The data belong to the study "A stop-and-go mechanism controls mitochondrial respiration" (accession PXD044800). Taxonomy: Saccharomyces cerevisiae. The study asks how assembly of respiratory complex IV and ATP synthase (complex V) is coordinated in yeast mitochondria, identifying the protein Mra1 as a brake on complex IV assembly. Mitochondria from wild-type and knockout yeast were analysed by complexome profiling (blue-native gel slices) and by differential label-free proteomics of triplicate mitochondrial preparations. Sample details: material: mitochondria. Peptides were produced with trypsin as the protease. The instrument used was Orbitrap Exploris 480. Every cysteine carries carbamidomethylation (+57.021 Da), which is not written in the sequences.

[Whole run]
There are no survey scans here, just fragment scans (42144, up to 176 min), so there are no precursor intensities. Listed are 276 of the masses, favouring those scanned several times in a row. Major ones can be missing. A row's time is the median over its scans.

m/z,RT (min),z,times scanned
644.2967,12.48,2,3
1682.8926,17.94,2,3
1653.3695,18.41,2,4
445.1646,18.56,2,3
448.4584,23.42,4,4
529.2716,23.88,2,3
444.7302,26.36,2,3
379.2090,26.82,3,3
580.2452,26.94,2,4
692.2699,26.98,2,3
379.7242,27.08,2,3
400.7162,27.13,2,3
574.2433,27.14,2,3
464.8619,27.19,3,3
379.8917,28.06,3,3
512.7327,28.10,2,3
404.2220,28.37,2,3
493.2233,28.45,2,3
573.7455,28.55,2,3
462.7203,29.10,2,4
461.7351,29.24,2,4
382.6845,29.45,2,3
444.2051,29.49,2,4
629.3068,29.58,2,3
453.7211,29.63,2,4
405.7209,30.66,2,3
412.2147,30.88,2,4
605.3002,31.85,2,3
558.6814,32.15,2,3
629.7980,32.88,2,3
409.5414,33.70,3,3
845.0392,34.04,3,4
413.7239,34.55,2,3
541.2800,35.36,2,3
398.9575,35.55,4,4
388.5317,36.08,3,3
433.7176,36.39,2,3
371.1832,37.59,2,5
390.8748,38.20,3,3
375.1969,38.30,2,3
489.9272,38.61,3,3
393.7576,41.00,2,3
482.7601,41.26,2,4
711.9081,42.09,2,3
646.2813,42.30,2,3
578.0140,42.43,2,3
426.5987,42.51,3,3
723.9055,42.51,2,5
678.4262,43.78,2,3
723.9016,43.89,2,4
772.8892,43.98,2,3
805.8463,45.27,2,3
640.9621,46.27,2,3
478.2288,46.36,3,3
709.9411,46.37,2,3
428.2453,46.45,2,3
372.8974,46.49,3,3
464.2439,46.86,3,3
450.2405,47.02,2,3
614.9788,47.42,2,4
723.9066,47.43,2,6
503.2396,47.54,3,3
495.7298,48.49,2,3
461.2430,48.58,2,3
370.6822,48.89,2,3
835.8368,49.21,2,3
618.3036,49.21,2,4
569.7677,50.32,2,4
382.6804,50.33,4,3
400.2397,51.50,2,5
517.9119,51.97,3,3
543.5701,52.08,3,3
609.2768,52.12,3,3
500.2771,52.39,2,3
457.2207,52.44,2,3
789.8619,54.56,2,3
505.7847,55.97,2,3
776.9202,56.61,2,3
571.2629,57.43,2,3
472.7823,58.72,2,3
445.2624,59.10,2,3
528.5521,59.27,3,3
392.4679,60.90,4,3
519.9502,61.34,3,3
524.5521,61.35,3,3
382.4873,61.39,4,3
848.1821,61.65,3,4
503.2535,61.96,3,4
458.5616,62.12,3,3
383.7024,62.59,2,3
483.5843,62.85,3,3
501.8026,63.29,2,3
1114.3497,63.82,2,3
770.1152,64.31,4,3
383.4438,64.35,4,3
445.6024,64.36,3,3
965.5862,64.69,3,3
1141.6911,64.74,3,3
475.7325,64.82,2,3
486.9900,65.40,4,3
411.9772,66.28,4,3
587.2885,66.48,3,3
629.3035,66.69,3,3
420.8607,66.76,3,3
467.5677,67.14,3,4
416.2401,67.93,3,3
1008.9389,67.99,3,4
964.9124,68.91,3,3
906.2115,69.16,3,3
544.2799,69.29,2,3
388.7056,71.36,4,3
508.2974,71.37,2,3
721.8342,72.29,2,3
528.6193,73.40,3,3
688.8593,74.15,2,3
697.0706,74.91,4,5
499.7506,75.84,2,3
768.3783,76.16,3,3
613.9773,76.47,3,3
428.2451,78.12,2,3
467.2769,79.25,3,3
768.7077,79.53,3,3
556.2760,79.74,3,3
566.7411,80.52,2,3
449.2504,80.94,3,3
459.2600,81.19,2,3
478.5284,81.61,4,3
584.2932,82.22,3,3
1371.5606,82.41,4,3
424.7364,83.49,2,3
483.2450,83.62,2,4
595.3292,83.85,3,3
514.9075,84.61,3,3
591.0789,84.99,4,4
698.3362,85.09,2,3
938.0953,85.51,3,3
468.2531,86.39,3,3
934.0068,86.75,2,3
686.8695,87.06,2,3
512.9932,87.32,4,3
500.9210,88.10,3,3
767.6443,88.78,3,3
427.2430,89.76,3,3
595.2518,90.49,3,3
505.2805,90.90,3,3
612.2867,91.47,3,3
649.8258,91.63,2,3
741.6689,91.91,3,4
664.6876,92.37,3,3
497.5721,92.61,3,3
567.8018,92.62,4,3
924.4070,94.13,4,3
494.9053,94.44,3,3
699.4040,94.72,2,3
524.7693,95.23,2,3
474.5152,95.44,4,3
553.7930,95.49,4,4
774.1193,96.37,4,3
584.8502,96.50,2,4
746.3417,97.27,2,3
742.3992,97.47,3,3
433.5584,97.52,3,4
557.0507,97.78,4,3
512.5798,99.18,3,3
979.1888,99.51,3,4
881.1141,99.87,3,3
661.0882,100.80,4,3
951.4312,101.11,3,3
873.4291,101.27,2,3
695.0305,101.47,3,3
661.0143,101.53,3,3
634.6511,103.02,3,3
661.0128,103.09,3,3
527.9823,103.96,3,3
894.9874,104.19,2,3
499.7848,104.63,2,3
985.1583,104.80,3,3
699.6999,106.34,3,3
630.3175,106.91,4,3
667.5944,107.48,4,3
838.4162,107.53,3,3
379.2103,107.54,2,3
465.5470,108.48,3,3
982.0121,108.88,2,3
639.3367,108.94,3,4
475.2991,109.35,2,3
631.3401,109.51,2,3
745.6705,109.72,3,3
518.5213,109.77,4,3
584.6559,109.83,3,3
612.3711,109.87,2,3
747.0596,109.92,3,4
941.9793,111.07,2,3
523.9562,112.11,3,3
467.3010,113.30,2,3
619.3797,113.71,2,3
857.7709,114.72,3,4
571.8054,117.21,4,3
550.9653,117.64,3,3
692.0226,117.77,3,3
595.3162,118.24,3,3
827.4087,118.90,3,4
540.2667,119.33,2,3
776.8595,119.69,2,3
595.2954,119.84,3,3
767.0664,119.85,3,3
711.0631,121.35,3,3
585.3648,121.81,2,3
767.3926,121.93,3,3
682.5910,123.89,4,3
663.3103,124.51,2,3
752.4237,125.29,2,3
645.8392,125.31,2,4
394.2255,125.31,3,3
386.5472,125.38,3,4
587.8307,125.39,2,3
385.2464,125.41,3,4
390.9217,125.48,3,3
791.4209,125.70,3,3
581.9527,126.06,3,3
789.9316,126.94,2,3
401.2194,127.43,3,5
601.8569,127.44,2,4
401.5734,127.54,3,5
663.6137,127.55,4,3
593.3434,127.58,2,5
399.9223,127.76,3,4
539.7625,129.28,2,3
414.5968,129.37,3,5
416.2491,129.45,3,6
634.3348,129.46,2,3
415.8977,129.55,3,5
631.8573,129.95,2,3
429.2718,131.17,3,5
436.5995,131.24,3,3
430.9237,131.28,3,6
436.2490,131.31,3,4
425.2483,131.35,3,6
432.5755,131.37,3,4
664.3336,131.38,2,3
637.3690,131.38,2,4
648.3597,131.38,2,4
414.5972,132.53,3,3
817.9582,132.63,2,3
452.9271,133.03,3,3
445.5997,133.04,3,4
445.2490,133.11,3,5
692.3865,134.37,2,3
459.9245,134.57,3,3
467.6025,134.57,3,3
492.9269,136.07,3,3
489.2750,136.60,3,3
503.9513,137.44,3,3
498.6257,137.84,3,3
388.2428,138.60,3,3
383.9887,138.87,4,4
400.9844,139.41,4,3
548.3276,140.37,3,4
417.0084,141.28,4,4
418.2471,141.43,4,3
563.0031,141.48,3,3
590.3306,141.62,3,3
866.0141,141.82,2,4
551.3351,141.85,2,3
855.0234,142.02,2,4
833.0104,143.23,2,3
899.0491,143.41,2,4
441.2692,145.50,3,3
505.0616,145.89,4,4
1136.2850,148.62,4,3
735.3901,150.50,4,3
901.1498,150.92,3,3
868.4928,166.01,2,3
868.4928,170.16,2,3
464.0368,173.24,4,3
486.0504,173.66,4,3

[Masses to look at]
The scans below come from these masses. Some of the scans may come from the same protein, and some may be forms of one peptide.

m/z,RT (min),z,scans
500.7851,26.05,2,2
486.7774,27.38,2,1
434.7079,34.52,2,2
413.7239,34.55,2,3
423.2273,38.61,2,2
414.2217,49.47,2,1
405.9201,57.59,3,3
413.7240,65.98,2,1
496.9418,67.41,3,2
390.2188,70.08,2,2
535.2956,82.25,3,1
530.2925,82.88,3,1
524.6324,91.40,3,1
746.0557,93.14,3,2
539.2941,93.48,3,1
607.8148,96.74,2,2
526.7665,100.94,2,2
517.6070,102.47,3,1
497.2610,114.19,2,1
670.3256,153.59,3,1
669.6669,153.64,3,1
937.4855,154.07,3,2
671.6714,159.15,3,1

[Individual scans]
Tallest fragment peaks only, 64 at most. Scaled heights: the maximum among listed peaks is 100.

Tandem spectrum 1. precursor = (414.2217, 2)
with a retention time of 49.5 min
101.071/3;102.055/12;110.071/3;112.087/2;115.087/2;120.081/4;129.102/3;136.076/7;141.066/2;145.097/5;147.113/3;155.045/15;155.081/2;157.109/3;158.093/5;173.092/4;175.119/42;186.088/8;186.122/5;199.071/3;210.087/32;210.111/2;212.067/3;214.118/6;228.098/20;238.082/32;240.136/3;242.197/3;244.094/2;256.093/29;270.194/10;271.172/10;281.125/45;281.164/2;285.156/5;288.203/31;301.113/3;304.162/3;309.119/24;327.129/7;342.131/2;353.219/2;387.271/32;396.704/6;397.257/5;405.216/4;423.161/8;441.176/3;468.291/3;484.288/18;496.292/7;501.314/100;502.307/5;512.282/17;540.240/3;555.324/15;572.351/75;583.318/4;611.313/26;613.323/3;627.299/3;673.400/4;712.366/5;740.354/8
Candidates, best first: {"GN[-17.0265]TANVLR": "35%", "GN[-17.0265]TANVIR": "35%"}
The sequence fits with Ile and with Leu.
Source protein: ADP,ATP carrier protein 2 (PET9, P18239) (or a close relative), if the peptide is right
Fragment annotation under the best match: 501.314 is y_4 | 572.351 is y_5 | 175.119 is y_1 | 387.271 is y_3 | 238.082 is b_3-H2O | 288.203 is y_2 | 256.093 is b_3 | 309.119 is b_4-H2O | 228.098 is a_3 | 484.288 is y_4-NH3 | 555.324 is y_5-NH3 | 155.045 is b_2 | 270.194 is y_2-H2O | 423.161 is b_5-H2O | 186.088 is AN internal | 327.129 is b_4 | 214.118 is NV internal | 285.156 is ANV internal | 145.097 is TA-CO internal | 158.093 is y_1-NH3 | 186.122 is NV-CO internal | 173.092 is TA internal | 405.216 is precursor-H2O²⁺ | 673.400 is y_6 | 540.240 is b_6 | 441.176 is b_5 | 199.071 is N[-17.0265]T internal | 157.109 is y_1-H2O | 112.087 is imm R-NH3 | 155.081 is TA-H2O internal

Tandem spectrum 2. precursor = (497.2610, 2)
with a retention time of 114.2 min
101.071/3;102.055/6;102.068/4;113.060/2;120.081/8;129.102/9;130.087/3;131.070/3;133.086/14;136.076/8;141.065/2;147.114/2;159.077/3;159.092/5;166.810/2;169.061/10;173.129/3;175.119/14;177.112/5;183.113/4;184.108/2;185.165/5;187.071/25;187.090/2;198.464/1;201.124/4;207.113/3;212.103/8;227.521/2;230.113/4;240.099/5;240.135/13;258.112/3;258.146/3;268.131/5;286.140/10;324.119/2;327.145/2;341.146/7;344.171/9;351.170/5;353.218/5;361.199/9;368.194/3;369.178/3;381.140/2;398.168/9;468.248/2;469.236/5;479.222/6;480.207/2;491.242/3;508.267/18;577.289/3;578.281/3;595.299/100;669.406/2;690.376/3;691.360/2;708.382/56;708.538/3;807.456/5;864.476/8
Candidates, best first: {"EGVISFWR": "99%"}
Source protein: ADP,ATP carrier protein 2 (PET9, P18239)
Fragment annotation: 595.299 is y_4 | 708.382 is y_5 | 187.071 is b_2 | 508.267 is y_3 | 175.119 is y_1 | 169.061 is b_2-H2O | 286.140 is b_3 | 344.171 is y_2-NH3 | 361.199 is y_2 | 120.081 is imm F | 864.476 is y_7 | 102.055 is a_1 | 807.456 is y_6 | 159.092 is imm W | 268.131 is b_3-H2O | 201.124 is IS internal | 183.113 is IS-H2O internal | 258.146 is a_3 | 491.242 is y_3-NH3 | 159.077 is a_2 | 173.129 is IS-CO internal | 690.376 is y_5-H2O | 577.289 is y_4-H2O | 468.248 is b_5-H2O | 691.360 is y_5-NH3

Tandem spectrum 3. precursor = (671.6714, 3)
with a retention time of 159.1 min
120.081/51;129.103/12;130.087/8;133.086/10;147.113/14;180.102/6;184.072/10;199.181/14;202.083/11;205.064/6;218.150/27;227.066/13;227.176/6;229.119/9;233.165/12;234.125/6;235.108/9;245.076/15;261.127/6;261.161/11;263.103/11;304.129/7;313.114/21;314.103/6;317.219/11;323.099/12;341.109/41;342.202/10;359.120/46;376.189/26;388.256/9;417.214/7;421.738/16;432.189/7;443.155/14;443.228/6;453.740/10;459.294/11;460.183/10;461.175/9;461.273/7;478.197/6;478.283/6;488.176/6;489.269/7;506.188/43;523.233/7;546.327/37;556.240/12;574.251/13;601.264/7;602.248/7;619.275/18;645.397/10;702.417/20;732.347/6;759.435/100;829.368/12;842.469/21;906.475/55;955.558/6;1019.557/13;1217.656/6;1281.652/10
Candidates, best first: {"[+27.9949]-ESNFLIDFLM[+15.9949]GGVSAAVAK": "85%"}
Source protein: ADP,ATP carrier protein 2 (PET9, P18239)
Fragment annotation: 759.435 is y_9 | 906.475 is y_10 | 120.081 is imm F | 359.120 is b_3 | 506.188 is b_4 | 341.109 is b_3-H2O | 546.327 is y_6 | 218.150 is y_2 | 376.189 is IDF internal | 842.469 is y_10-CH4SO | 702.417 is y_8 | 619.275 is b_5 | 421.738 is y_10-CH4SO²⁺ | 245.076 is b_2 | 147.113 is y_1 | 199.181 is LI-CO internal | 227.066 is b_2-H2O | 1019.557 is y_11 | 129.103 is y_1-H2O | 829.368 is b_7-H2O | 233.165 is FL-CO internal | 202.083 is SN internal | 263.103 is DF internal | 459.294 is y_5 | 261.161 is FL internal | 317.219 is y_3 | 342.202 is LID internal | 1281.652 is y_13 | 184.072 is SN-H2O internal | 645.397 is y_7 | 453.740 is y_10²⁺ | 235.108 is DF-CO internal | 388.256 is y_4 | 229.119 is ID internal | 130.087 is y_1-NH3 | 601.264 is b_5-H2O | 489.269 is FLID internal | 602.248 is b_5-NH3 | 205.064 is M[+15.9949]G internal | 227.176 is LI internal | 261.127 is LM[+15.9949] internal | 478.197 is a_4 | 488.176 is b_4-H2O | 955.558 is y_11-CH4SO | 1217.656 is y_13-CH4SO

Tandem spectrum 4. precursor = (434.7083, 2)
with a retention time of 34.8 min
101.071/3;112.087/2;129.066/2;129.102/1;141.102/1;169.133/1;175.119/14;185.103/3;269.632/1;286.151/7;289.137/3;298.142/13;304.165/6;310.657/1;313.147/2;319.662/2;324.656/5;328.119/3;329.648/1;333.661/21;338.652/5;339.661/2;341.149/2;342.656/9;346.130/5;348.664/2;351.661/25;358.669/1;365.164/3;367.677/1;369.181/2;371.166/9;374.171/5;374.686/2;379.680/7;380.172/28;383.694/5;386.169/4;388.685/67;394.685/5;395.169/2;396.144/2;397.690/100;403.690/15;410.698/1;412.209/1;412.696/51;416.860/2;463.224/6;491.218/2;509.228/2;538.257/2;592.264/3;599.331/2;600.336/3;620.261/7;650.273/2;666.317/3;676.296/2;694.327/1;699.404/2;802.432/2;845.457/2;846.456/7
Candidates, best first: {"TAASPIER + an aluminium ion in place of three protons (+23.958 Da) (site open)": "40%"}
Source protein: ADP,ATP carrier protein 2 (PET9, P18239) (or a close relative), if the peptide is right
Fragment annotation: 175.119 is y_1 | 328.119 is y_2 | 339.661 is y_6-H2O²⁺ | 348.664 is y_6²⁺ | 112.087 is imm R-NH3 | 313.147 is y_5²⁺ | 538.257 is y_4 | 269.632 is y_4²⁺

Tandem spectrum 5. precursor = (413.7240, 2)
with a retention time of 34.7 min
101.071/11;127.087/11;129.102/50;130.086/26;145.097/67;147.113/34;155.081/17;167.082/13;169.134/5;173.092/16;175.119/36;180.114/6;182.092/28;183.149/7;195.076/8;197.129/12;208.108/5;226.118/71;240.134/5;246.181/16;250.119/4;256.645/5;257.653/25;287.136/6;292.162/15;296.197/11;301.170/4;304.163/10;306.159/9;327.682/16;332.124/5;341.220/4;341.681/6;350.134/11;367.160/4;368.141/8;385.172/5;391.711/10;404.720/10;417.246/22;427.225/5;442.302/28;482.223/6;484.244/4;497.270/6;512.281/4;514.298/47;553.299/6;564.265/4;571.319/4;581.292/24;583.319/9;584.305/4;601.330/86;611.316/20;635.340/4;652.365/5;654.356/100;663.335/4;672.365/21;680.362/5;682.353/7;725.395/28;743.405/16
Candidates, best first: not identified

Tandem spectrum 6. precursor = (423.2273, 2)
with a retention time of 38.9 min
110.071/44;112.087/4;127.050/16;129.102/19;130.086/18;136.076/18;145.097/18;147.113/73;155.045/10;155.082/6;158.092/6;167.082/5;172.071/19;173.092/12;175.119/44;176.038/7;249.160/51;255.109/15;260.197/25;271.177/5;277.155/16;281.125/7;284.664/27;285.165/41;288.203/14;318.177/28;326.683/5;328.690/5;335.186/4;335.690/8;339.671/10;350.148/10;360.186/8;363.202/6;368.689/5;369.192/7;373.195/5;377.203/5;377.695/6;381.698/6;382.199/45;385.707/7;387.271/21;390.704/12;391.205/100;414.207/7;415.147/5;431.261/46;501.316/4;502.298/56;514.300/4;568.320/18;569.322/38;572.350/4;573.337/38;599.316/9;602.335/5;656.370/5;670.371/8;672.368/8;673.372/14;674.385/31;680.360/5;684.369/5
Candidates, best first: {"GNTAN[+0.9840]VLR": "50%", "GNTAN[+0.9840]VIR": "50%"}
The sequence fits with Ile and with Leu.
Source protein: ADP,ATP carrier protein 2 (PET9, P18239) (or a close relative)
Fragment annotation under the best match: 502.298 is y_4 | 175.119 is y_1 | 573.337 is y_5 | 674.385 is y_6 | 387.271 is y_3 | 172.071 is b_2 | 255.109 is b_3-H2O | 288.203 is y_2 | 155.045 is b_2-NH3 | 385.707 is y_7-H2O²⁺ | 158.092 is y_1-NH3 | 656.370 is y_6-H2O | 328.690 is y_6-H2O²⁺ | 271.177 is y_2-NH3 | 112.087 is imm R-NH3

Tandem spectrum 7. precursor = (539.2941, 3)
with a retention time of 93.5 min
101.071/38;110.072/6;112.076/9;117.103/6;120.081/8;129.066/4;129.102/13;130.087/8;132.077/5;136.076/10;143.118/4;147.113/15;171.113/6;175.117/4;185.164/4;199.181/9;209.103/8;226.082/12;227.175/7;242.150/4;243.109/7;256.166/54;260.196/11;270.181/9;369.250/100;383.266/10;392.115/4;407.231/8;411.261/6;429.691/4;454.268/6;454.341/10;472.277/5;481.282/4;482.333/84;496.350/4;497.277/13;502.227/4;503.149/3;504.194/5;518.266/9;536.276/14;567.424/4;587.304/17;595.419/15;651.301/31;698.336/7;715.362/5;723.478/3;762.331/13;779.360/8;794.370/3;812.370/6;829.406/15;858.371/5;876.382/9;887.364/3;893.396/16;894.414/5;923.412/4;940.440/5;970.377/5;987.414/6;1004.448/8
Candidates, best first: {"[+27.9949]-VKLLIQNQDEM[+15.9949]LK": "40%", "[+27.9949]-VKILIQNQDEM[+15.9949]IK": "40%"}
The sequence fits with Ile and with Leu.
Source protein: ADP,ATP carrier protein 2 (PET9, P18239) (or a close relative)
Fragment annotation under the best match: 369.250 is b_3 | 482.333 is b_4 | 256.166 is b_2 | 101.071 is imm Q | 651.301 is y_5 | 587.304 is y_5-CH4SO | 893.396 is y_7 | 595.419 is b_5 | 829.406 is y_7-CH4SO | 147.113 is y_1 | 536.276 is y_4 | 129.102 is y_1-H2O | 762.331 is y_6-NH3 | 260.196 is y_2 | 454.341 is a_4 | 518.266 is y_4-H2O | 199.181 is LL-CO internal | 876.382 is y_7-NH3 | 407.231 is y_3 | 779.360 is y_6 | 130.087 is y_1-NH3 | 227.175 is LL internal | 243.109 is QN internal | 715.362 is y_6-CH4SO | 472.277 is y_4-CH4SO | 392.115 is DEM[+15.9949] internal | 567.424 is a_5 | 242.150 is IQ internal | 502.227 is y_8-H2O²⁺ | 723.478 is b_6

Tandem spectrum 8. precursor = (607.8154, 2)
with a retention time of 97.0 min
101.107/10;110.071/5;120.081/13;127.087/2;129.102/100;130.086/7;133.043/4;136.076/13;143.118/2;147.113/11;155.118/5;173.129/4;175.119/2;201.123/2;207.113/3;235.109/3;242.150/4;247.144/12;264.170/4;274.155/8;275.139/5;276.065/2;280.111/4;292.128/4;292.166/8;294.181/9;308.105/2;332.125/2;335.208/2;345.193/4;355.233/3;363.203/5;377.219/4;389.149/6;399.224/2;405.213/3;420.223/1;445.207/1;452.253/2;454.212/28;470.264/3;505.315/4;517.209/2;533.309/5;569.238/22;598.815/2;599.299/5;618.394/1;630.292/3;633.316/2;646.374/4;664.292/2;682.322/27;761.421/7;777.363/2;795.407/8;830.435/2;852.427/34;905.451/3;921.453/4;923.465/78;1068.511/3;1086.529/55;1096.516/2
Candidates, best first: {"KYAGILDCFK": "99%"}
Source protein: ADP,ATP carrier protein 2 (PET9, P18239)
Fragment annotation: 129.102 is y_1-H2O | 923.465 is y_8 | 1086.529 is y_9 | 852.427 is y_7 | 454.212 is y_3 | 682.322 is y_5 | 569.238 is y_4 | 120.081 is imm F | 136.076 is imm Y | 147.113 is y_1 | 101.107 is a_1 | 294.181 is y_2 | 274.155 is b_2-H2O | 292.166 is b_2 | 795.407 is y_6 | 130.086 is y_1-NH3 | 761.421 is b_7 | 389.149 is LDC internal | 599.299 is precursor-NH3²⁺ | 275.139 is b_2-NH3 | 533.309 is b_5 | 363.203 is b_3 | 505.315 is a_5 | 292.128 is YAG internal | 280.111 is CF-CO internal | 921.453 is b_8 | 345.193 is b_3-H2O | 242.150 is AGI internal | 264.170 is a_2 | 133.043 is imm C(cam) | 1068.511 is b_9 | 235.109 is YA internal | 207.113 is YA-CO internal | 355.233 is AGIL internal | 405.213 is YAGI internal | 905.451 is y_8-H2O | 335.208 is a_3 | 276.065 is DC internal | 399.224 is GILD internal | 308.105 is CF internal | 598.815 is precursor-H2O²⁺ | 420.223 is b_4

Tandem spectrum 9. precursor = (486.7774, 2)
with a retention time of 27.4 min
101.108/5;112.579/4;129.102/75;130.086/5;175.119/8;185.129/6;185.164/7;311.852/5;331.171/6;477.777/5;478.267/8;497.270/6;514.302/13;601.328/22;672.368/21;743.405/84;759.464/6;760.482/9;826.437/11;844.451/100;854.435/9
Candidates, best first: {"KTAASPIER": "99%"}
Source protein: ADP,ATP carrier protein 2 (PET9, P18239) (or a close relative)
Fragment annotation: 844.451 is y_8 | 743.405 is y_7 | 601.328 is y_5 | 672.368 is y_6 | 514.302 is y_4 | 826.437 is y_8-H2O | 478.267 is precursor-NH3²⁺ | 175.119 is y_1 | 497.270 is y_4-NH3 | 477.777 is precursor-H2O²⁺ | 101.108 is a_1

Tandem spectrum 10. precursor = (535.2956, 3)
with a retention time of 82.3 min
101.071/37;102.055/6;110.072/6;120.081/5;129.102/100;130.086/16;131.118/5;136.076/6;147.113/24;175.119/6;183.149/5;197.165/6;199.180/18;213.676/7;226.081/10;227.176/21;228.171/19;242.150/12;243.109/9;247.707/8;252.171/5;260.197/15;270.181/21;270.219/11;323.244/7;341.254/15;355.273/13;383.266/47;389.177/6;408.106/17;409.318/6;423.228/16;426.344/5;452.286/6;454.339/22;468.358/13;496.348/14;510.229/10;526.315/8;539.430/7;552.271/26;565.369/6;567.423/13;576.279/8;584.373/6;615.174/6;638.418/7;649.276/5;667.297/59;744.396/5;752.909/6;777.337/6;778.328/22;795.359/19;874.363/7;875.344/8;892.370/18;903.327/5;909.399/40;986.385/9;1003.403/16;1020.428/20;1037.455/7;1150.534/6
Candidates, best first: {"VKLLIQNQDEM[+31.9898]LK": "45%", "VKILIQNQDEM[+31.9898]IK": "45%"}
The sequence fits with Ile and with Leu.
Source protein: ADP,ATP carrier protein 2 (PET9, P18239) (or a close relative)
Fragment annotation under the best match: 129.102 is y_1-H2O | 667.297 is y_5 | 909.399 is y_7 | 101.071 is imm Q | 552.271 is y_4 | 147.113 is y_1 | 454.339 is b_4 | 778.328 is y_6-NH3 | 227.176 is LL internal | 1020.428 is y_8-NH3 | 795.359 is y_6 | 228.171 is b_2 | 199.180 is LL-CO internal | 892.370 is y_7-NH3 | 408.106 is DEM[+31.9898] internal | 130.086 is y_1-NH3 | 423.228 is y_3 | 341.254 is b_3 | 260.197 is y_2 | 567.423 is b_5 | 355.273 is KLL internal | 468.358 is KLLI internal | 242.150 is IQ internal | 510.229 is y_8-H2O²⁺ | 243.109 is QN internal | 323.244 is b_3-H2O | 539.430 is a_5 | 1037.455 is y_8 | 389.177 is y_6-H2O²⁺ | 1150.534 is y_9 | 102.055 is imm E | 752.909 is y_12²⁺ | 744.396 is y_12-NH3²⁺ | 426.344 is a_4

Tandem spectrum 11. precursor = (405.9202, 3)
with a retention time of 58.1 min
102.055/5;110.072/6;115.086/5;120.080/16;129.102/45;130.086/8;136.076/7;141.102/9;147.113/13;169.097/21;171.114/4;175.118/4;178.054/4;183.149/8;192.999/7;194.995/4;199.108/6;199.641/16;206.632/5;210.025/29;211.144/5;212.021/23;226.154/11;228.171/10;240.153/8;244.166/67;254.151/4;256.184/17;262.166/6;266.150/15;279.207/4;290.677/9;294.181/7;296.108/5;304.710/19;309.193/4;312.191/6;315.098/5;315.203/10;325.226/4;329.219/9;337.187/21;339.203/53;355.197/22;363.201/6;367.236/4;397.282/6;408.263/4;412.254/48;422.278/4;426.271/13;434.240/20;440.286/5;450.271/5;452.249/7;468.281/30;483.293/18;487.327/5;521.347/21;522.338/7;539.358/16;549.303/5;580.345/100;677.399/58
Candidates, best first: {"VKTPLPPAPAPK": "99%"}
Source protein: ADP,ATP carrier protein 2 (PET9, P18239)
Fragment annotation: 580.345 is y_6 | 244.166 is y_2 | 677.399 is y_7 | 339.203 is y_7²⁺ | 412.254 is y_4 | 129.102 is y_1-H2O | 169.097 is PA internal | 521.347 is b_5-H2O | 337.187 is PAPA internal | 434.240 is PPAPA internal | 483.293 is y_5 | 539.358 is b_5 | 266.150 is PPA internal | 426.271 is b_4 | 147.113 is y_1 | 226.154 is y_2-H2O | 228.171 is b_2 | 315.203 is y_3 | 290.677 is y_6²⁺ | 329.219 is b_3 | 141.102 is PA-CO internal | 130.086 is y_1-NH3 | 312.191 is b_3-NH3 | 199.108 is TP internal | 363.201 is PPAP internal | 440.286 is KTPL internal | 211.144 is b_2-NH3 | 206.632 is y_4²⁺ | 408.263 is b_4-H2O | 367.236 is b_7²⁺ | 171.114 is TP-CO internal

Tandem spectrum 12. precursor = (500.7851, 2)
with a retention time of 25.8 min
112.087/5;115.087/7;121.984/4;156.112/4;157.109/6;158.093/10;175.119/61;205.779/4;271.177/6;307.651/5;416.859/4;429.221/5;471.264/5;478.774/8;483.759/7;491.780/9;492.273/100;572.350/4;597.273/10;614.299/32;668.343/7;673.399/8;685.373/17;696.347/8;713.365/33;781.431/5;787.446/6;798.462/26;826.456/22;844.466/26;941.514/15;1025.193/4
Candidates, best first: {"RGNTANVIR": "50%", "RGNTANVLR": "50%"}
The sequence fits with Ile and with Leu.
Source protein: ADP,ATP carrier protein 2 (PET9, P18239) (or a close relative)
Fragment annotation under the best match: 492.273 is precursor-NH3²⁺ | 175.119 is y_1 | 713.365 is b_7 | 614.299 is b_6 | 798.462 is a_8 | 844.466 is y_8 | 826.456 is b_8 | 685.373 is a_7 | 597.273 is b_6-NH3 | 158.093 is y_1-NH3 | 491.780 is precursor-H2O²⁺ | 673.399 is y_6 | 696.347 is b_7-NH3 | 271.177 is y_2-NH3 | 157.109 is y_1-H2O | 787.446 is y_7 | 307.651 is b_6²⁺ | 112.087 is imm R-NH3 | 429.221 is b_4 | 572.350 is y_5

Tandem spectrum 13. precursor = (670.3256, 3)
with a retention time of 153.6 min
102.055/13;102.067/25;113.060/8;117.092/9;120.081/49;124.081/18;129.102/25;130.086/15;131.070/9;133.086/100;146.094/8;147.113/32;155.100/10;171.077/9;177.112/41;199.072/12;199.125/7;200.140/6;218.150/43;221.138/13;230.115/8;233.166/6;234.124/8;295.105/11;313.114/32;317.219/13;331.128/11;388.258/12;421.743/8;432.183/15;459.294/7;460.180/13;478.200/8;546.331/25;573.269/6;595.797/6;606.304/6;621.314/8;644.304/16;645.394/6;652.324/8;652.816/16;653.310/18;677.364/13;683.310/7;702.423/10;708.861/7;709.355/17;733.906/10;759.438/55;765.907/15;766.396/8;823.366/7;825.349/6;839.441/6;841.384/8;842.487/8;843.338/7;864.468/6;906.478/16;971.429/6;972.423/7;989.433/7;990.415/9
Against scan 3, the neutral mass is about 4.04 Da lighter. Shared peaks include that scan's y_3, y_4, y_5, y_6, y_7, y_8, y_9 and y_10.
Candidates, best first: {"ESNFLIDFLM[+15.9949]GGVSAAVAK with an aluminium ion in place of three protons (+23.958 Da) (unlocalised)": "90%"}
Source protein: ADP,ATP carrier protein 2 (PET9, P18239)
Fragment annotation: 759.438 is y_9 | 120.081 is imm F | 218.150 is y_2 | 313.114 is b_3-H2O | 147.113 is y_1 | 129.102 is y_1-H2O | 546.331 is y_6 | 653.310 is y_13²⁺ | 644.304 is y_13-H2O²⁺ | 906.478 is y_10 | 130.086 is y_1-NH3 | 102.055 is a_1 | 460.180 is b_4-H2O | 317.219 is y_3 | 388.258 is y_4 | 199.072 is b_2-H2O | 331.128 is b_3 | 702.423 is y_8 | 990.415 is b_8 | 621.314 is y_13-CH4SO²⁺ | 230.115 is SAA internal | 766.396 is y_15²⁺ | 478.200 is b_4 | 972.423 is b_8-H2O | 843.338 is b_7 | 459.294 is y_5 | 645.394 is y_7 | 200.140 is y_2-H2O | 825.349 is b_7-H2O | 573.269 is b_5-H2O

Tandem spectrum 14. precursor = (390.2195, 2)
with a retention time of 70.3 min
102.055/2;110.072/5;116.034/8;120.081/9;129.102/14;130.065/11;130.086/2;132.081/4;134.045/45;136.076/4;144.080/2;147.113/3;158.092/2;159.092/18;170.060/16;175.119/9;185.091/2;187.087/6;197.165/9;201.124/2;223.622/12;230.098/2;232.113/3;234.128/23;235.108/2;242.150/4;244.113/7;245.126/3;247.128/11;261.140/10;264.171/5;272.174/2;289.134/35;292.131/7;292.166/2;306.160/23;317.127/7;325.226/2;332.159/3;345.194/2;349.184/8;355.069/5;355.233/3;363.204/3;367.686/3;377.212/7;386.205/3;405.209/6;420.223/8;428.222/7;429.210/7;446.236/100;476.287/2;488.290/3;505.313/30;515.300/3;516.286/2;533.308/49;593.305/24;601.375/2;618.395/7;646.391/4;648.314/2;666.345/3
Against scan 8, the neutral mass is about 435.19 Da lighter. Shared peaks include scan 8's b_2, b_3, b_4 and b_5. Shifted by that mass: scan 8's y_4 to 134.045 (y_1 here), y_5 to 247.128 (y_2 here).
Candidates, best first: {"KYAGILD": "98%"}
Source protein: ADP,ATP carrier protein 2 (PET9, P18239)
Fragment annotation: 533.308 is b_5 | 134.045 is y_1 | 505.313 is a_5 | 247.128 is y_2 | 420.223 is b_4 | 116.034 is y_1-H2O | 618.395 is a_6 | 292.131 is YAG internal | 264.171 is a_2 | 646.391 is b_6 | 242.150 is AGI internal | 136.076 is imm Y | 363.204 is b_3 | 515.300 is b_5-H2O | 355.233 is AGIL internal | 345.194 is b_3-H2O | 292.166 is b_2 | 516.286 is b_5-NH3

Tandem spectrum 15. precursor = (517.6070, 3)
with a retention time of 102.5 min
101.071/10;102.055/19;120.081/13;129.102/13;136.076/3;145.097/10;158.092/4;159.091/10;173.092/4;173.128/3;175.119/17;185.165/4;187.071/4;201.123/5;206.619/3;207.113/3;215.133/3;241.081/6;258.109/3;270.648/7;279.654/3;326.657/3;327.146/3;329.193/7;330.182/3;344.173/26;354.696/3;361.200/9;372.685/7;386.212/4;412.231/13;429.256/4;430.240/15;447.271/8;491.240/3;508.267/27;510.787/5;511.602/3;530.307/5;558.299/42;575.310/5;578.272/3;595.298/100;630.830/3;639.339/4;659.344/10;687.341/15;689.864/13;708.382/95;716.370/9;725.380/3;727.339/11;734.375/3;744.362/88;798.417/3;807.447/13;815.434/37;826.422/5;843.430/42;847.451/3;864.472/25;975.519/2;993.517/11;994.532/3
Compared with scan 2, the neutral mass is about 557.29 Da heavier. Shared peaks include scan 2's y_1, y_2, y_3, y_4, y_5, y_6 and y_7. Moved by the same mass: scan 2's b_2 to 744.362 (b_7 here), b_3 to 843.430 (b_8 here).
Candidates, best first: {"RTATQEGVISFWR": "99%"}
Source protein: ADP,ATP carrier protein 2 (PET9, P18239)
Fragment annotation: 595.298 is y_4 | 708.382 is y_5 | 744.362 is b_7 | 558.299 is b_5 | 843.430 is b_8 | 815.434 is a_8 | 508.267 is y_3 | 344.173 is b_6²⁺ | 864.472 is y_7 | 102.055 is imm E | 175.119 is y_1 | 430.240 is b_4 | 687.341 is b_6 | 412.231 is b_4-H2O | 120.081 is imm F | 807.447 is y_6 | 727.339 is b_7-NH3 | 993.517 is y_8 | 145.097 is TA-CO internal | 659.344 is a_6 | 159.091 is imm W | 101.071 is imm Q | 716.370 is a_7 | 361.200 is y_2 | 270.648 is b_5-H2O²⁺ | 329.193 is b_3 | 372.685 is b_7²⁺ | 530.307 is a_5 | 201.123 is IS internal | 173.092 is TA internal | 158.092 is y_1-NH3 | 187.071 is EG internal | 173.128 is IS-CO internal | 258.109 is QE internal | 511.602 is precursor-H2O³⁺ | 279.654 is b_5²⁺ | 491.240 is y_3-NH3 | 847.451 is y_7-NH3 | 206.619 is b_4-H2O²⁺ | 207.113 is b_4-NH3²⁺ | 578.272 is y_4-NH3 | 354.696 is y_5²⁺

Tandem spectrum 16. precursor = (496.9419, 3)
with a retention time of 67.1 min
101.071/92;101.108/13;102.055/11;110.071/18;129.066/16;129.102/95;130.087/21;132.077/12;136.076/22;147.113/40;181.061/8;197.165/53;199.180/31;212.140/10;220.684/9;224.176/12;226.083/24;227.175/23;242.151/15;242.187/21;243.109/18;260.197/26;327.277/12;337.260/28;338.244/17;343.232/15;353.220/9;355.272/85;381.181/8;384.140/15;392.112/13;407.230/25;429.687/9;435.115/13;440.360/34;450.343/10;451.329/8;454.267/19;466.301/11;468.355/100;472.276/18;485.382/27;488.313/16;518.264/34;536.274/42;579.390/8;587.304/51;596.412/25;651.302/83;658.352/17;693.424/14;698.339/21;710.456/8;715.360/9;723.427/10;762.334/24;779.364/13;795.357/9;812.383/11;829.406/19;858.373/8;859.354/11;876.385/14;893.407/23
Candidates, best first: {"KLLIQNQDEM[+15.9949]LK": "50%", "KILIQNQDEM[+15.9949]IK": "50%"}
The sequence fits with Ile and with Leu.
Source protein: ADP,ATP carrier protein 2 (PET9, P18239) (or a close relative)
Fragment annotation under the best match: 468.355 is b_4 | 129.102 is y_1-H2O | 101.071 is imm Q | 355.272 is b_3 | 651.302 is y_5 | 587.304 is y_5-CH4SO | 536.274 is y_4 | 147.113 is y_1 | 518.264 is y_4-H2O | 440.360 is a_4 | 199.180 is LL-CO internal | 337.260 is b_3-H2O | 260.197 is y_2 | 407.230 is y_3 | 596.412 is b_5 | 762.334 is y_6-NH3 | 227.175 is LL internal | 893.407 is y_7 | 242.187 is b_2 | 130.087 is y_1-NH3 | 829.406 is y_7-CH4SO | 243.109 is QN internal | 472.276 is y_4-CH4SO | 338.244 is b_3-NH3 | 242.151 is IQ internal | 343.232 is y_3-CH4SO | 876.385 is y_7-NH3 | 693.424 is b_6-NH3 | 779.364 is y_6 | 101.108 is a_1 | 392.112 is DEM[+15.9949] internal | 327.277 is a_3 | 224.176 is b_2-H2O | 102.055 is imm E | 450.343 is b_4-H2O | 715.360 is y_6-CH4SO | 451.329 is b_4-NH3 | 710.456 is b_6 | 579.390 is b_5-NH3 | 381.181 is y_6-H2O²⁺

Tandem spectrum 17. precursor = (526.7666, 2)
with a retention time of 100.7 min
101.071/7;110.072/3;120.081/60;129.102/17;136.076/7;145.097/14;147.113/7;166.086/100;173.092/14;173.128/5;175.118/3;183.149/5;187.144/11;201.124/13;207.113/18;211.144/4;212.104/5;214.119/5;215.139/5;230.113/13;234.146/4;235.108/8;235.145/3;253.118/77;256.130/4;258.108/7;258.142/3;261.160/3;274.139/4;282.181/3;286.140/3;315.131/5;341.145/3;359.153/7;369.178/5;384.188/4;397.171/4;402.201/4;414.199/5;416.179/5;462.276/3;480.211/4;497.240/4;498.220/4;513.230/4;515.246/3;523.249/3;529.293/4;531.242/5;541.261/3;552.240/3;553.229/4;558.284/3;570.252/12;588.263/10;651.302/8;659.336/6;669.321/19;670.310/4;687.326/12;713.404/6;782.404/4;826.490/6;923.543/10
Candidates, best first: {"TATQEGVISF": "99%"}
Source protein: ADP,ATP carrier protein 2 (PET9, P18239)
Fragment annotation: 166.086 is y_1 | 253.118 is y_2 | 120.081 is imm F | 669.321 is b_7-H2O | 173.092 is b_2 | 145.097 is a_2 | 230.113 is TQ internal | 201.124 is IS internal | 687.326 is b_7 | 570.252 is b_6-H2O | 588.263 is b_6 | 235.108 is y_2-H2O | 258.108 is QE internal | 101.071 is imm Q | 659.336 is a_7 | 414.199 is QEGV internal | 315.131 is QEG internal | 531.242 is b_5 | 416.179 is TQEG internal | 173.128 is IS-CO internal | 212.104 is TQ-H2O internal | 402.201 is b_4 | 670.310 is b_7-NH3 | 782.404 is b_8-H2O | 513.230 is b_5-H2O | 384.188 is b_4-H2O | 274.139 is b_3 | 256.130 is b_3-H2O | 286.140 is EGV internal

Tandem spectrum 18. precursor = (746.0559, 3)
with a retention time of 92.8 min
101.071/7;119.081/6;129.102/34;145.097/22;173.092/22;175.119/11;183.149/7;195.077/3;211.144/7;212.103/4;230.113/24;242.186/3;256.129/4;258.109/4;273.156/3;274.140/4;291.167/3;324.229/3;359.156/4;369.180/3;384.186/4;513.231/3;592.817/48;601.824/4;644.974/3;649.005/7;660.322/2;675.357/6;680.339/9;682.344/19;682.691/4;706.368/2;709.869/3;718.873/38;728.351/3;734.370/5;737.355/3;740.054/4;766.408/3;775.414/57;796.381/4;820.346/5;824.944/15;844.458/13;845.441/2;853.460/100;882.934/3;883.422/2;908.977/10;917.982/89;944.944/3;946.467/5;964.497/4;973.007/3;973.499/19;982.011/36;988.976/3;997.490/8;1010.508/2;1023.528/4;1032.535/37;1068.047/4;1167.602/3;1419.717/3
Candidates, best first: {"TATQEGVISFW[+15.9949]RGNTANVIR": "70%"}
Source protein: ADP,ATP carrier protein 2 (PET9, P18239), if the peptide is right
Fragment annotation: 853.460 is y_15²⁺ | 917.982 is y_16²⁺ | 775.414 is y_13²⁺ | 592.817 is y_10-H2O²⁺ | 718.873 is y_12²⁺ | 1032.535 is y_18²⁺ | 982.011 is y_17²⁺ | 230.113 is TQ internal | 173.092 is b_2 | 145.097 is a_2 | 973.499 is y_17-NH3²⁺ | 824.944 is y_14²⁺ | 844.458 is y_8 | 175.119 is y_1 | 908.977 is y_16-H2O²⁺ | 101.071 is imm Q | 675.357 is y_11²⁺ | 274.140 is b_3 | 601.824 is y_10²⁺ | 740.054 is precursor-H2O³⁺ | 212.103 is TQ-H2O internal | 1023.528 is y_18-H2O²⁺ | 359.156 is TQE internal | 256.129 is b_3-H2O | 1068.047 is y_19²⁺ | 258.109 is QE internal | 384.186 is b_4-H2O | 709.869 is y_12-H2O²⁺ | 973.007 is y_17-H2O²⁺ | 766.408 is y_13-H2O²⁺ | 1419.717 is y_12-NH3 | 513.231 is b_5-H2O

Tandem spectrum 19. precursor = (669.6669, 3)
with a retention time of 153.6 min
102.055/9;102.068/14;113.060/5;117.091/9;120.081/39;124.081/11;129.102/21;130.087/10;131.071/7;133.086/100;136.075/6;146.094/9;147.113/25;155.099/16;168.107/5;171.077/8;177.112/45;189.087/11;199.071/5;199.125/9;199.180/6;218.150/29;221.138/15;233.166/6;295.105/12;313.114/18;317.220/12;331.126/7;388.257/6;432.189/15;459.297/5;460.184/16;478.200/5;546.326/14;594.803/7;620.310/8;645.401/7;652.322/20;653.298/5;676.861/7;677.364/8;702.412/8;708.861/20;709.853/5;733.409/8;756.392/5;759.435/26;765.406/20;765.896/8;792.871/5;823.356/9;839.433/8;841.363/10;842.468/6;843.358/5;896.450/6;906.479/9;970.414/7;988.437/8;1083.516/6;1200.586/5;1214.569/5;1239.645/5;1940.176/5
Relative to scan 13, this peptide measures about 1.98 Da lighter. Shared peaks include that scan's y_3, y_4, y_5, y_6, y_7, y_8, y_9 and y_10. Shifted by that mass, divided by the ion's charge: that scan's b_7 to 841.363, b_8 to 988.437, y_13²⁺ to 652.322, y_15²⁺ to 765.406.
Candidates, best first: {"ESNFLIDFLM[+15.9949]GGVSAAVAK + a sodium ion in place of a proton (+21.982 Da) (site open)": "90%"}
Source protein: ADP,ATP carrier protein 2 (PET9, P18239)
Fragment annotation: 120.081 is imm F | 218.150 is y_2 | 759.435 is y_9 | 147.113 is y_1 | 129.102 is y_1-H2O | 765.406 is y_15²⁺ | 708.861 is y_14²⁺ | 652.322 is y_13²⁺ | 313.114 is b_3-H2O | 460.184 is b_4-H2O | 546.326 is y_6 | 317.220 is y_3 | 189.087 is a_2 | 130.087 is y_1-NH3 | 841.363 is b_7 | 823.356 is b_7-H2O | 102.055 is a_1 | 906.479 is y_10 | 677.364 is y_14-CH4SO²⁺ iso1 | 733.409 is y_15-CH4SO²⁺ | 988.437 is b_8 | 702.412 is y_8 | 645.401 is y_7 | 970.414 is b_8-H2O | 331.126 is b_3 | 676.861 is y_14-CH4SO²⁺ | 1083.516 is b_9-H2O | 388.257 is y_4 | 478.200 is b_4 | 199.071 is b_2-H2O | 459.297 is y_5 | 1239.645 is y_13-CH4SO | 756.392 is y_15-H2O²⁺

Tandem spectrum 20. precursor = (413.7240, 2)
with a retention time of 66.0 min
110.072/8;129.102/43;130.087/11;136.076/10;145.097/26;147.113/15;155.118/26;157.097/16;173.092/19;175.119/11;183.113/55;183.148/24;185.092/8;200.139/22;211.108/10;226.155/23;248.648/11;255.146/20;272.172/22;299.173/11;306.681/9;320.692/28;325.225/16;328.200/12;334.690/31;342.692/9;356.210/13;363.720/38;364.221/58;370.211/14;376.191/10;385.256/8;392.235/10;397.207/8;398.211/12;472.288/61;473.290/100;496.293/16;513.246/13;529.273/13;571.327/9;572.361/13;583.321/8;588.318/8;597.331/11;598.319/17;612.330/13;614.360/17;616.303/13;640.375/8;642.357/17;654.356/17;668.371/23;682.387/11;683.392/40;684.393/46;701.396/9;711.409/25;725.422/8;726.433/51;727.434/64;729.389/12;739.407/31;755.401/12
Candidates, best first: {"TAASPIE[-18.0106]R": "35%"}
Source protein: ADP,ATP carrier protein 2 (PET9, P18239) (or a close relative), if the peptide is right
Fragment annotation: 145.097 is a_2 | 173.092 is b_2 | 654.356 is y_6 | 496.293 is y_4 | 248.648 is y_4²⁺ | 175.119 is y_1 | 583.321 is y_5

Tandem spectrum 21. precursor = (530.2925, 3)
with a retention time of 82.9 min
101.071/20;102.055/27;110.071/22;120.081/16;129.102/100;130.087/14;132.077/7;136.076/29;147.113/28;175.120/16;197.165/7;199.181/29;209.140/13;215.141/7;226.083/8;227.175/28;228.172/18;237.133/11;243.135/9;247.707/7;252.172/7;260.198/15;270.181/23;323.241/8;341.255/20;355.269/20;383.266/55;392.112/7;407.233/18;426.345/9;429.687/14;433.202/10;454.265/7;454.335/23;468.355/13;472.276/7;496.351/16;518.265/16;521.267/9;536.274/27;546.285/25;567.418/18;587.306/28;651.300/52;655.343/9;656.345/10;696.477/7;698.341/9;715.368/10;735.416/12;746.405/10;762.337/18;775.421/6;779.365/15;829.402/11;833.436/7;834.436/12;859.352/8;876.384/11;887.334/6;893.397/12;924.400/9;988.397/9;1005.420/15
Candidates, best first: {"VKLLIQ[+0.9840]NQDEM[+15.9949]LK": "45%", "VKILIQ[+0.9840]NQDEM[+15.9949]IK": "45%"}
The sequence fits with Ile and with Leu.
Source protein: ADP,ATP carrier protein 2 (PET9, P18239) (or a close relative)
Fragment annotation under the best match: 129.102 is y_1-H2O | 651.300 is y_5 | 147.113 is y_1 | 587.306 is y_5-CH4SO | 102.055 is imm E | 536.274 is y_4 | 454.335 is b_4 | 101.071 is imm Q | 355.269 is KLL internal | 341.255 is b_3 | 567.418 is b_5 | 228.172 is b_2 | 762.337 is y_6-NH3 | 407.233 is y_3 | 518.265 is y_4-H2O | 1005.420 is y_8-NH3 | 779.365 is y_6 | 260.198 is y_2 | 130.087 is y_1-NH3 | 468.355 is KLLI internal | 893.397 is y_7 | 876.384 is y_7-NH3 | 829.402 is y_7-CH4SO | 656.345 is b_11-H2O²⁺ | 426.345 is a_4 | 323.241 is b_3-H2O | 392.112 is DEM[+15.9949] internal | 696.477 is b_6 | 472.276 is y_4-CH4SO

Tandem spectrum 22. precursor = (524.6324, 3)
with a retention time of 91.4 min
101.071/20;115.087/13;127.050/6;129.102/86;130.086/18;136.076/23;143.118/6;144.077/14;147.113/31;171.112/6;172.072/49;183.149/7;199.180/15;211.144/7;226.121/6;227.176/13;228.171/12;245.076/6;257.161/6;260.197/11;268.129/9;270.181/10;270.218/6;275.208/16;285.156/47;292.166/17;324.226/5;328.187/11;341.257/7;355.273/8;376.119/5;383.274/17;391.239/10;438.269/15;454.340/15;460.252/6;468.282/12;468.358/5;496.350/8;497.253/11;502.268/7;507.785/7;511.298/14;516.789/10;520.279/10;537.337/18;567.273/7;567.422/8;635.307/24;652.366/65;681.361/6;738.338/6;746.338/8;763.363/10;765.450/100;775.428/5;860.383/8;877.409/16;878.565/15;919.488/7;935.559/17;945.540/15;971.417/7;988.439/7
Candidates, best first: {"VKLLIQNQDEMLK": "50%", "VKILIQNQDEMIK": "50%"}
The sequence fits with Ile and with Leu.
Source protein: ADP,ATP carrier protein 2 (PET9, P18239) (or a close relative)
Fragment annotation under the best match: 129.102 is y_1-H2O | 147.113 is y_1 | 635.307 is y_5 | 101.071 is imm Q | 130.086 is y_1-NH3 | 877.409 is y_7 | 275.208 is b_5-H2O²⁺ | 454.340 is b_4 | 228.171 is b_2 | 260.197 is y_2 | 391.239 is y_3 | 763.363 is y_6 | 520.279 is y_4 | 567.422 is b_5 | 746.338 is y_6-NH3 | 355.273 is KLL internal | 860.383 is y_7-NH3 | 211.144 is b_2-NH3 | 341.257 is b_3 | 502.268 is y_4-H2O | 988.439 is y_8-NH3 | 468.358 is KLLI internal | 376.119 is DEM internal | 324.226 is b_3-NH3

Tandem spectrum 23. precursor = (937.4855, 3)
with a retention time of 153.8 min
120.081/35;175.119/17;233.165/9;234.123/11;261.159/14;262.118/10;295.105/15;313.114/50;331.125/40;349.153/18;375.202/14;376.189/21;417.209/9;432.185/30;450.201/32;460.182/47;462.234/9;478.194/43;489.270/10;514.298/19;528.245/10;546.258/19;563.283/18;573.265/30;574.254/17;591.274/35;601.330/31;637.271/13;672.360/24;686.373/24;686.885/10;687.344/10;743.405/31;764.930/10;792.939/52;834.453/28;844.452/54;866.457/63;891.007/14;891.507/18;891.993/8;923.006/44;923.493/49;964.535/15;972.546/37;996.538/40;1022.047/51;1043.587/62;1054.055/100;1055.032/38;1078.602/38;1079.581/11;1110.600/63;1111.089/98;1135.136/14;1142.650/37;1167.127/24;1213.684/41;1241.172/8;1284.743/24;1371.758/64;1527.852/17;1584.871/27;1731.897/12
Relative to scan 13, this peptide measures about 801.48 Da heavier. Shared peaks include scan 13's b_3 and b_4. Moved by the same mass, divided by the ion's charge: scan 13's y_13²⁺ to 1054.055 (y_21²⁺ here), y_15²⁺ to 1167.127 (y_23²⁺ here).
Candidates, best first: {"ESNFLIDFLM[+15.9949]GGVSAAVAKTAASPIER": "99%"}
Source protein: ADP,ATP carrier protein 2 (PET9, P18239)
Fragment annotation: 1054.055 is y_21²⁺ | 1371.758 is y_14 | 866.457 is y_18²⁺ | 1110.600 is y_22²⁺ | 1043.587 is y_10 | 844.452 is y_8 | 792.939 is y_17²⁺ | 1022.047 is y_21-CH4SO²⁺ | 313.114 is b_3-H2O | 460.182 is b_4-H2O | 923.006 is y_19²⁺ | 478.194 is b_4 | 1213.684 is y_12 | 331.125 is b_3 | 996.538 is y_20²⁺ | 1142.650 is y_11 | 972.546 is y_9 | 120.081 is imm F | 591.274 is b_5 | 450.201 is a_4 | 601.330 is y_5 | 743.405 is y_7 | 573.265 is b_5-H2O | 834.453 is y_18-CH4SO²⁺ | 1584.871 is y_17 | 1284.743 is y_13 | 686.373 is y_14²⁺ | 1167.127 is y_23²⁺ | 672.360 is y_6 | 376.189 is IDF internal | 514.298 is y_4 | 349.153 is SNF internal | 563.283 is a_5 | 175.119 is y_1 | 574.254 is b_5-NH3 | 1527.852 is y_16 | 964.535 is y_20-CH4SO²⁺ | 375.202 is NFL internal | 1135.136 is y_23-CH4SO²⁺ | 261.159 is FL internal | 1731.897 is y_18 | 234.123 is NF-CO internal | 489.270 is FLID internal | 687.344 is b_6-NH3 | 262.118 is NF internal | 462.234 is SNFL internal | 233.165 is FL-CO internal

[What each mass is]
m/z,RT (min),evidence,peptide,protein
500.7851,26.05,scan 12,RGNTANVIR (I or L uncertain),PET9 (or a close relative)
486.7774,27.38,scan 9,KTAASPIER,PET9 (or a close relative)
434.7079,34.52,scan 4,"TAASPIER plus an aluminium ion in place of three protons (+23.958 Da), site not determined (only a guess)","PET9 (or a close relative), if the peptide is right"
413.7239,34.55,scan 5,unlabelled,-
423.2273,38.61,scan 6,GNTAN[+0.9840]VLR (I or L uncertain),PET9 (or a close relative)
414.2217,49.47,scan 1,GN[-17.0265]TANVLR (only a guess),"PET9 (or a close relative), if the peptide is right"
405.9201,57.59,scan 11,VKTPLPPAPAPK,PET9
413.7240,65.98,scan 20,TAASPIE[-18.0106]R (only a guess),"PET9 (or a close relative), if the peptide is right"
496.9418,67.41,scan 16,KLLIQNQDEM[+15.9949]LK (I or L uncertain),PET9 (or a close relative)
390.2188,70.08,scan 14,KYAGILD,PET9
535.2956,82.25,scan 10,VKLLIQNQDEM[+31.9898]LK (I or L uncertain),PET9 (or a close relative)
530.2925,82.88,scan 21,VKLLIQ[+0.9840]NQDEM[+15.9949]LK (I or L uncertain),PET9 (or a close relative)
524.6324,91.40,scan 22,VKLLIQNQDEMLK (I or L uncertain),PET9 (or a close relative)
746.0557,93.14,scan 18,TATQEGVISFW[+15.9949]RGNTANVIR (uncertain),"PET9, if the peptide is right"
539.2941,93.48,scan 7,[+27.9949]-VKLLIQNQDEM[+15.9949]LK (I or L uncertain),PET9 (or a close relative)
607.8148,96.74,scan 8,KYAGILDCFK,PET9
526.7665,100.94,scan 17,TATQEGVISF,PET9
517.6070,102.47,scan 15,RTATQEGVISFWR,PET9
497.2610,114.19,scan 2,EGVISFWR,PET9
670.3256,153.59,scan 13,"ESNFLIDFLM[+15.9949]GGVSAAVAK and an aluminium ion in place of three protons (+23.958 Da), position not fixed by the fragments",PET9
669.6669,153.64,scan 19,ESNFLIDFLM[+15.9949]GGVSAAVAK + a sodium ion in place of a proton (+21.982 Da) (site open),PET9
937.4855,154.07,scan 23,ESNFLIDFLM[+15.9949]GGVSAAVAKTAASPIER,PET9
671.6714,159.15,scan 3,[+27.9949]-ESNFLIDFLM[+15.9949]GGVSAAVAK,PET9

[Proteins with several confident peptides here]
- Scans 2, 3, 6, 7, 8, 9, 10, 11, 12, 13, 14, 15, 16, 17, 19, 21, 22 and 23: 13 peptides of ADP,ATP carrier protein 2 (PET9, P18239). These scans cover residues 7-18, 20-59 and 66-96 of its 318 residues. 5 of the peptides could also come from a close relative. Scans 1, 4, 18 and 20 may belong here too.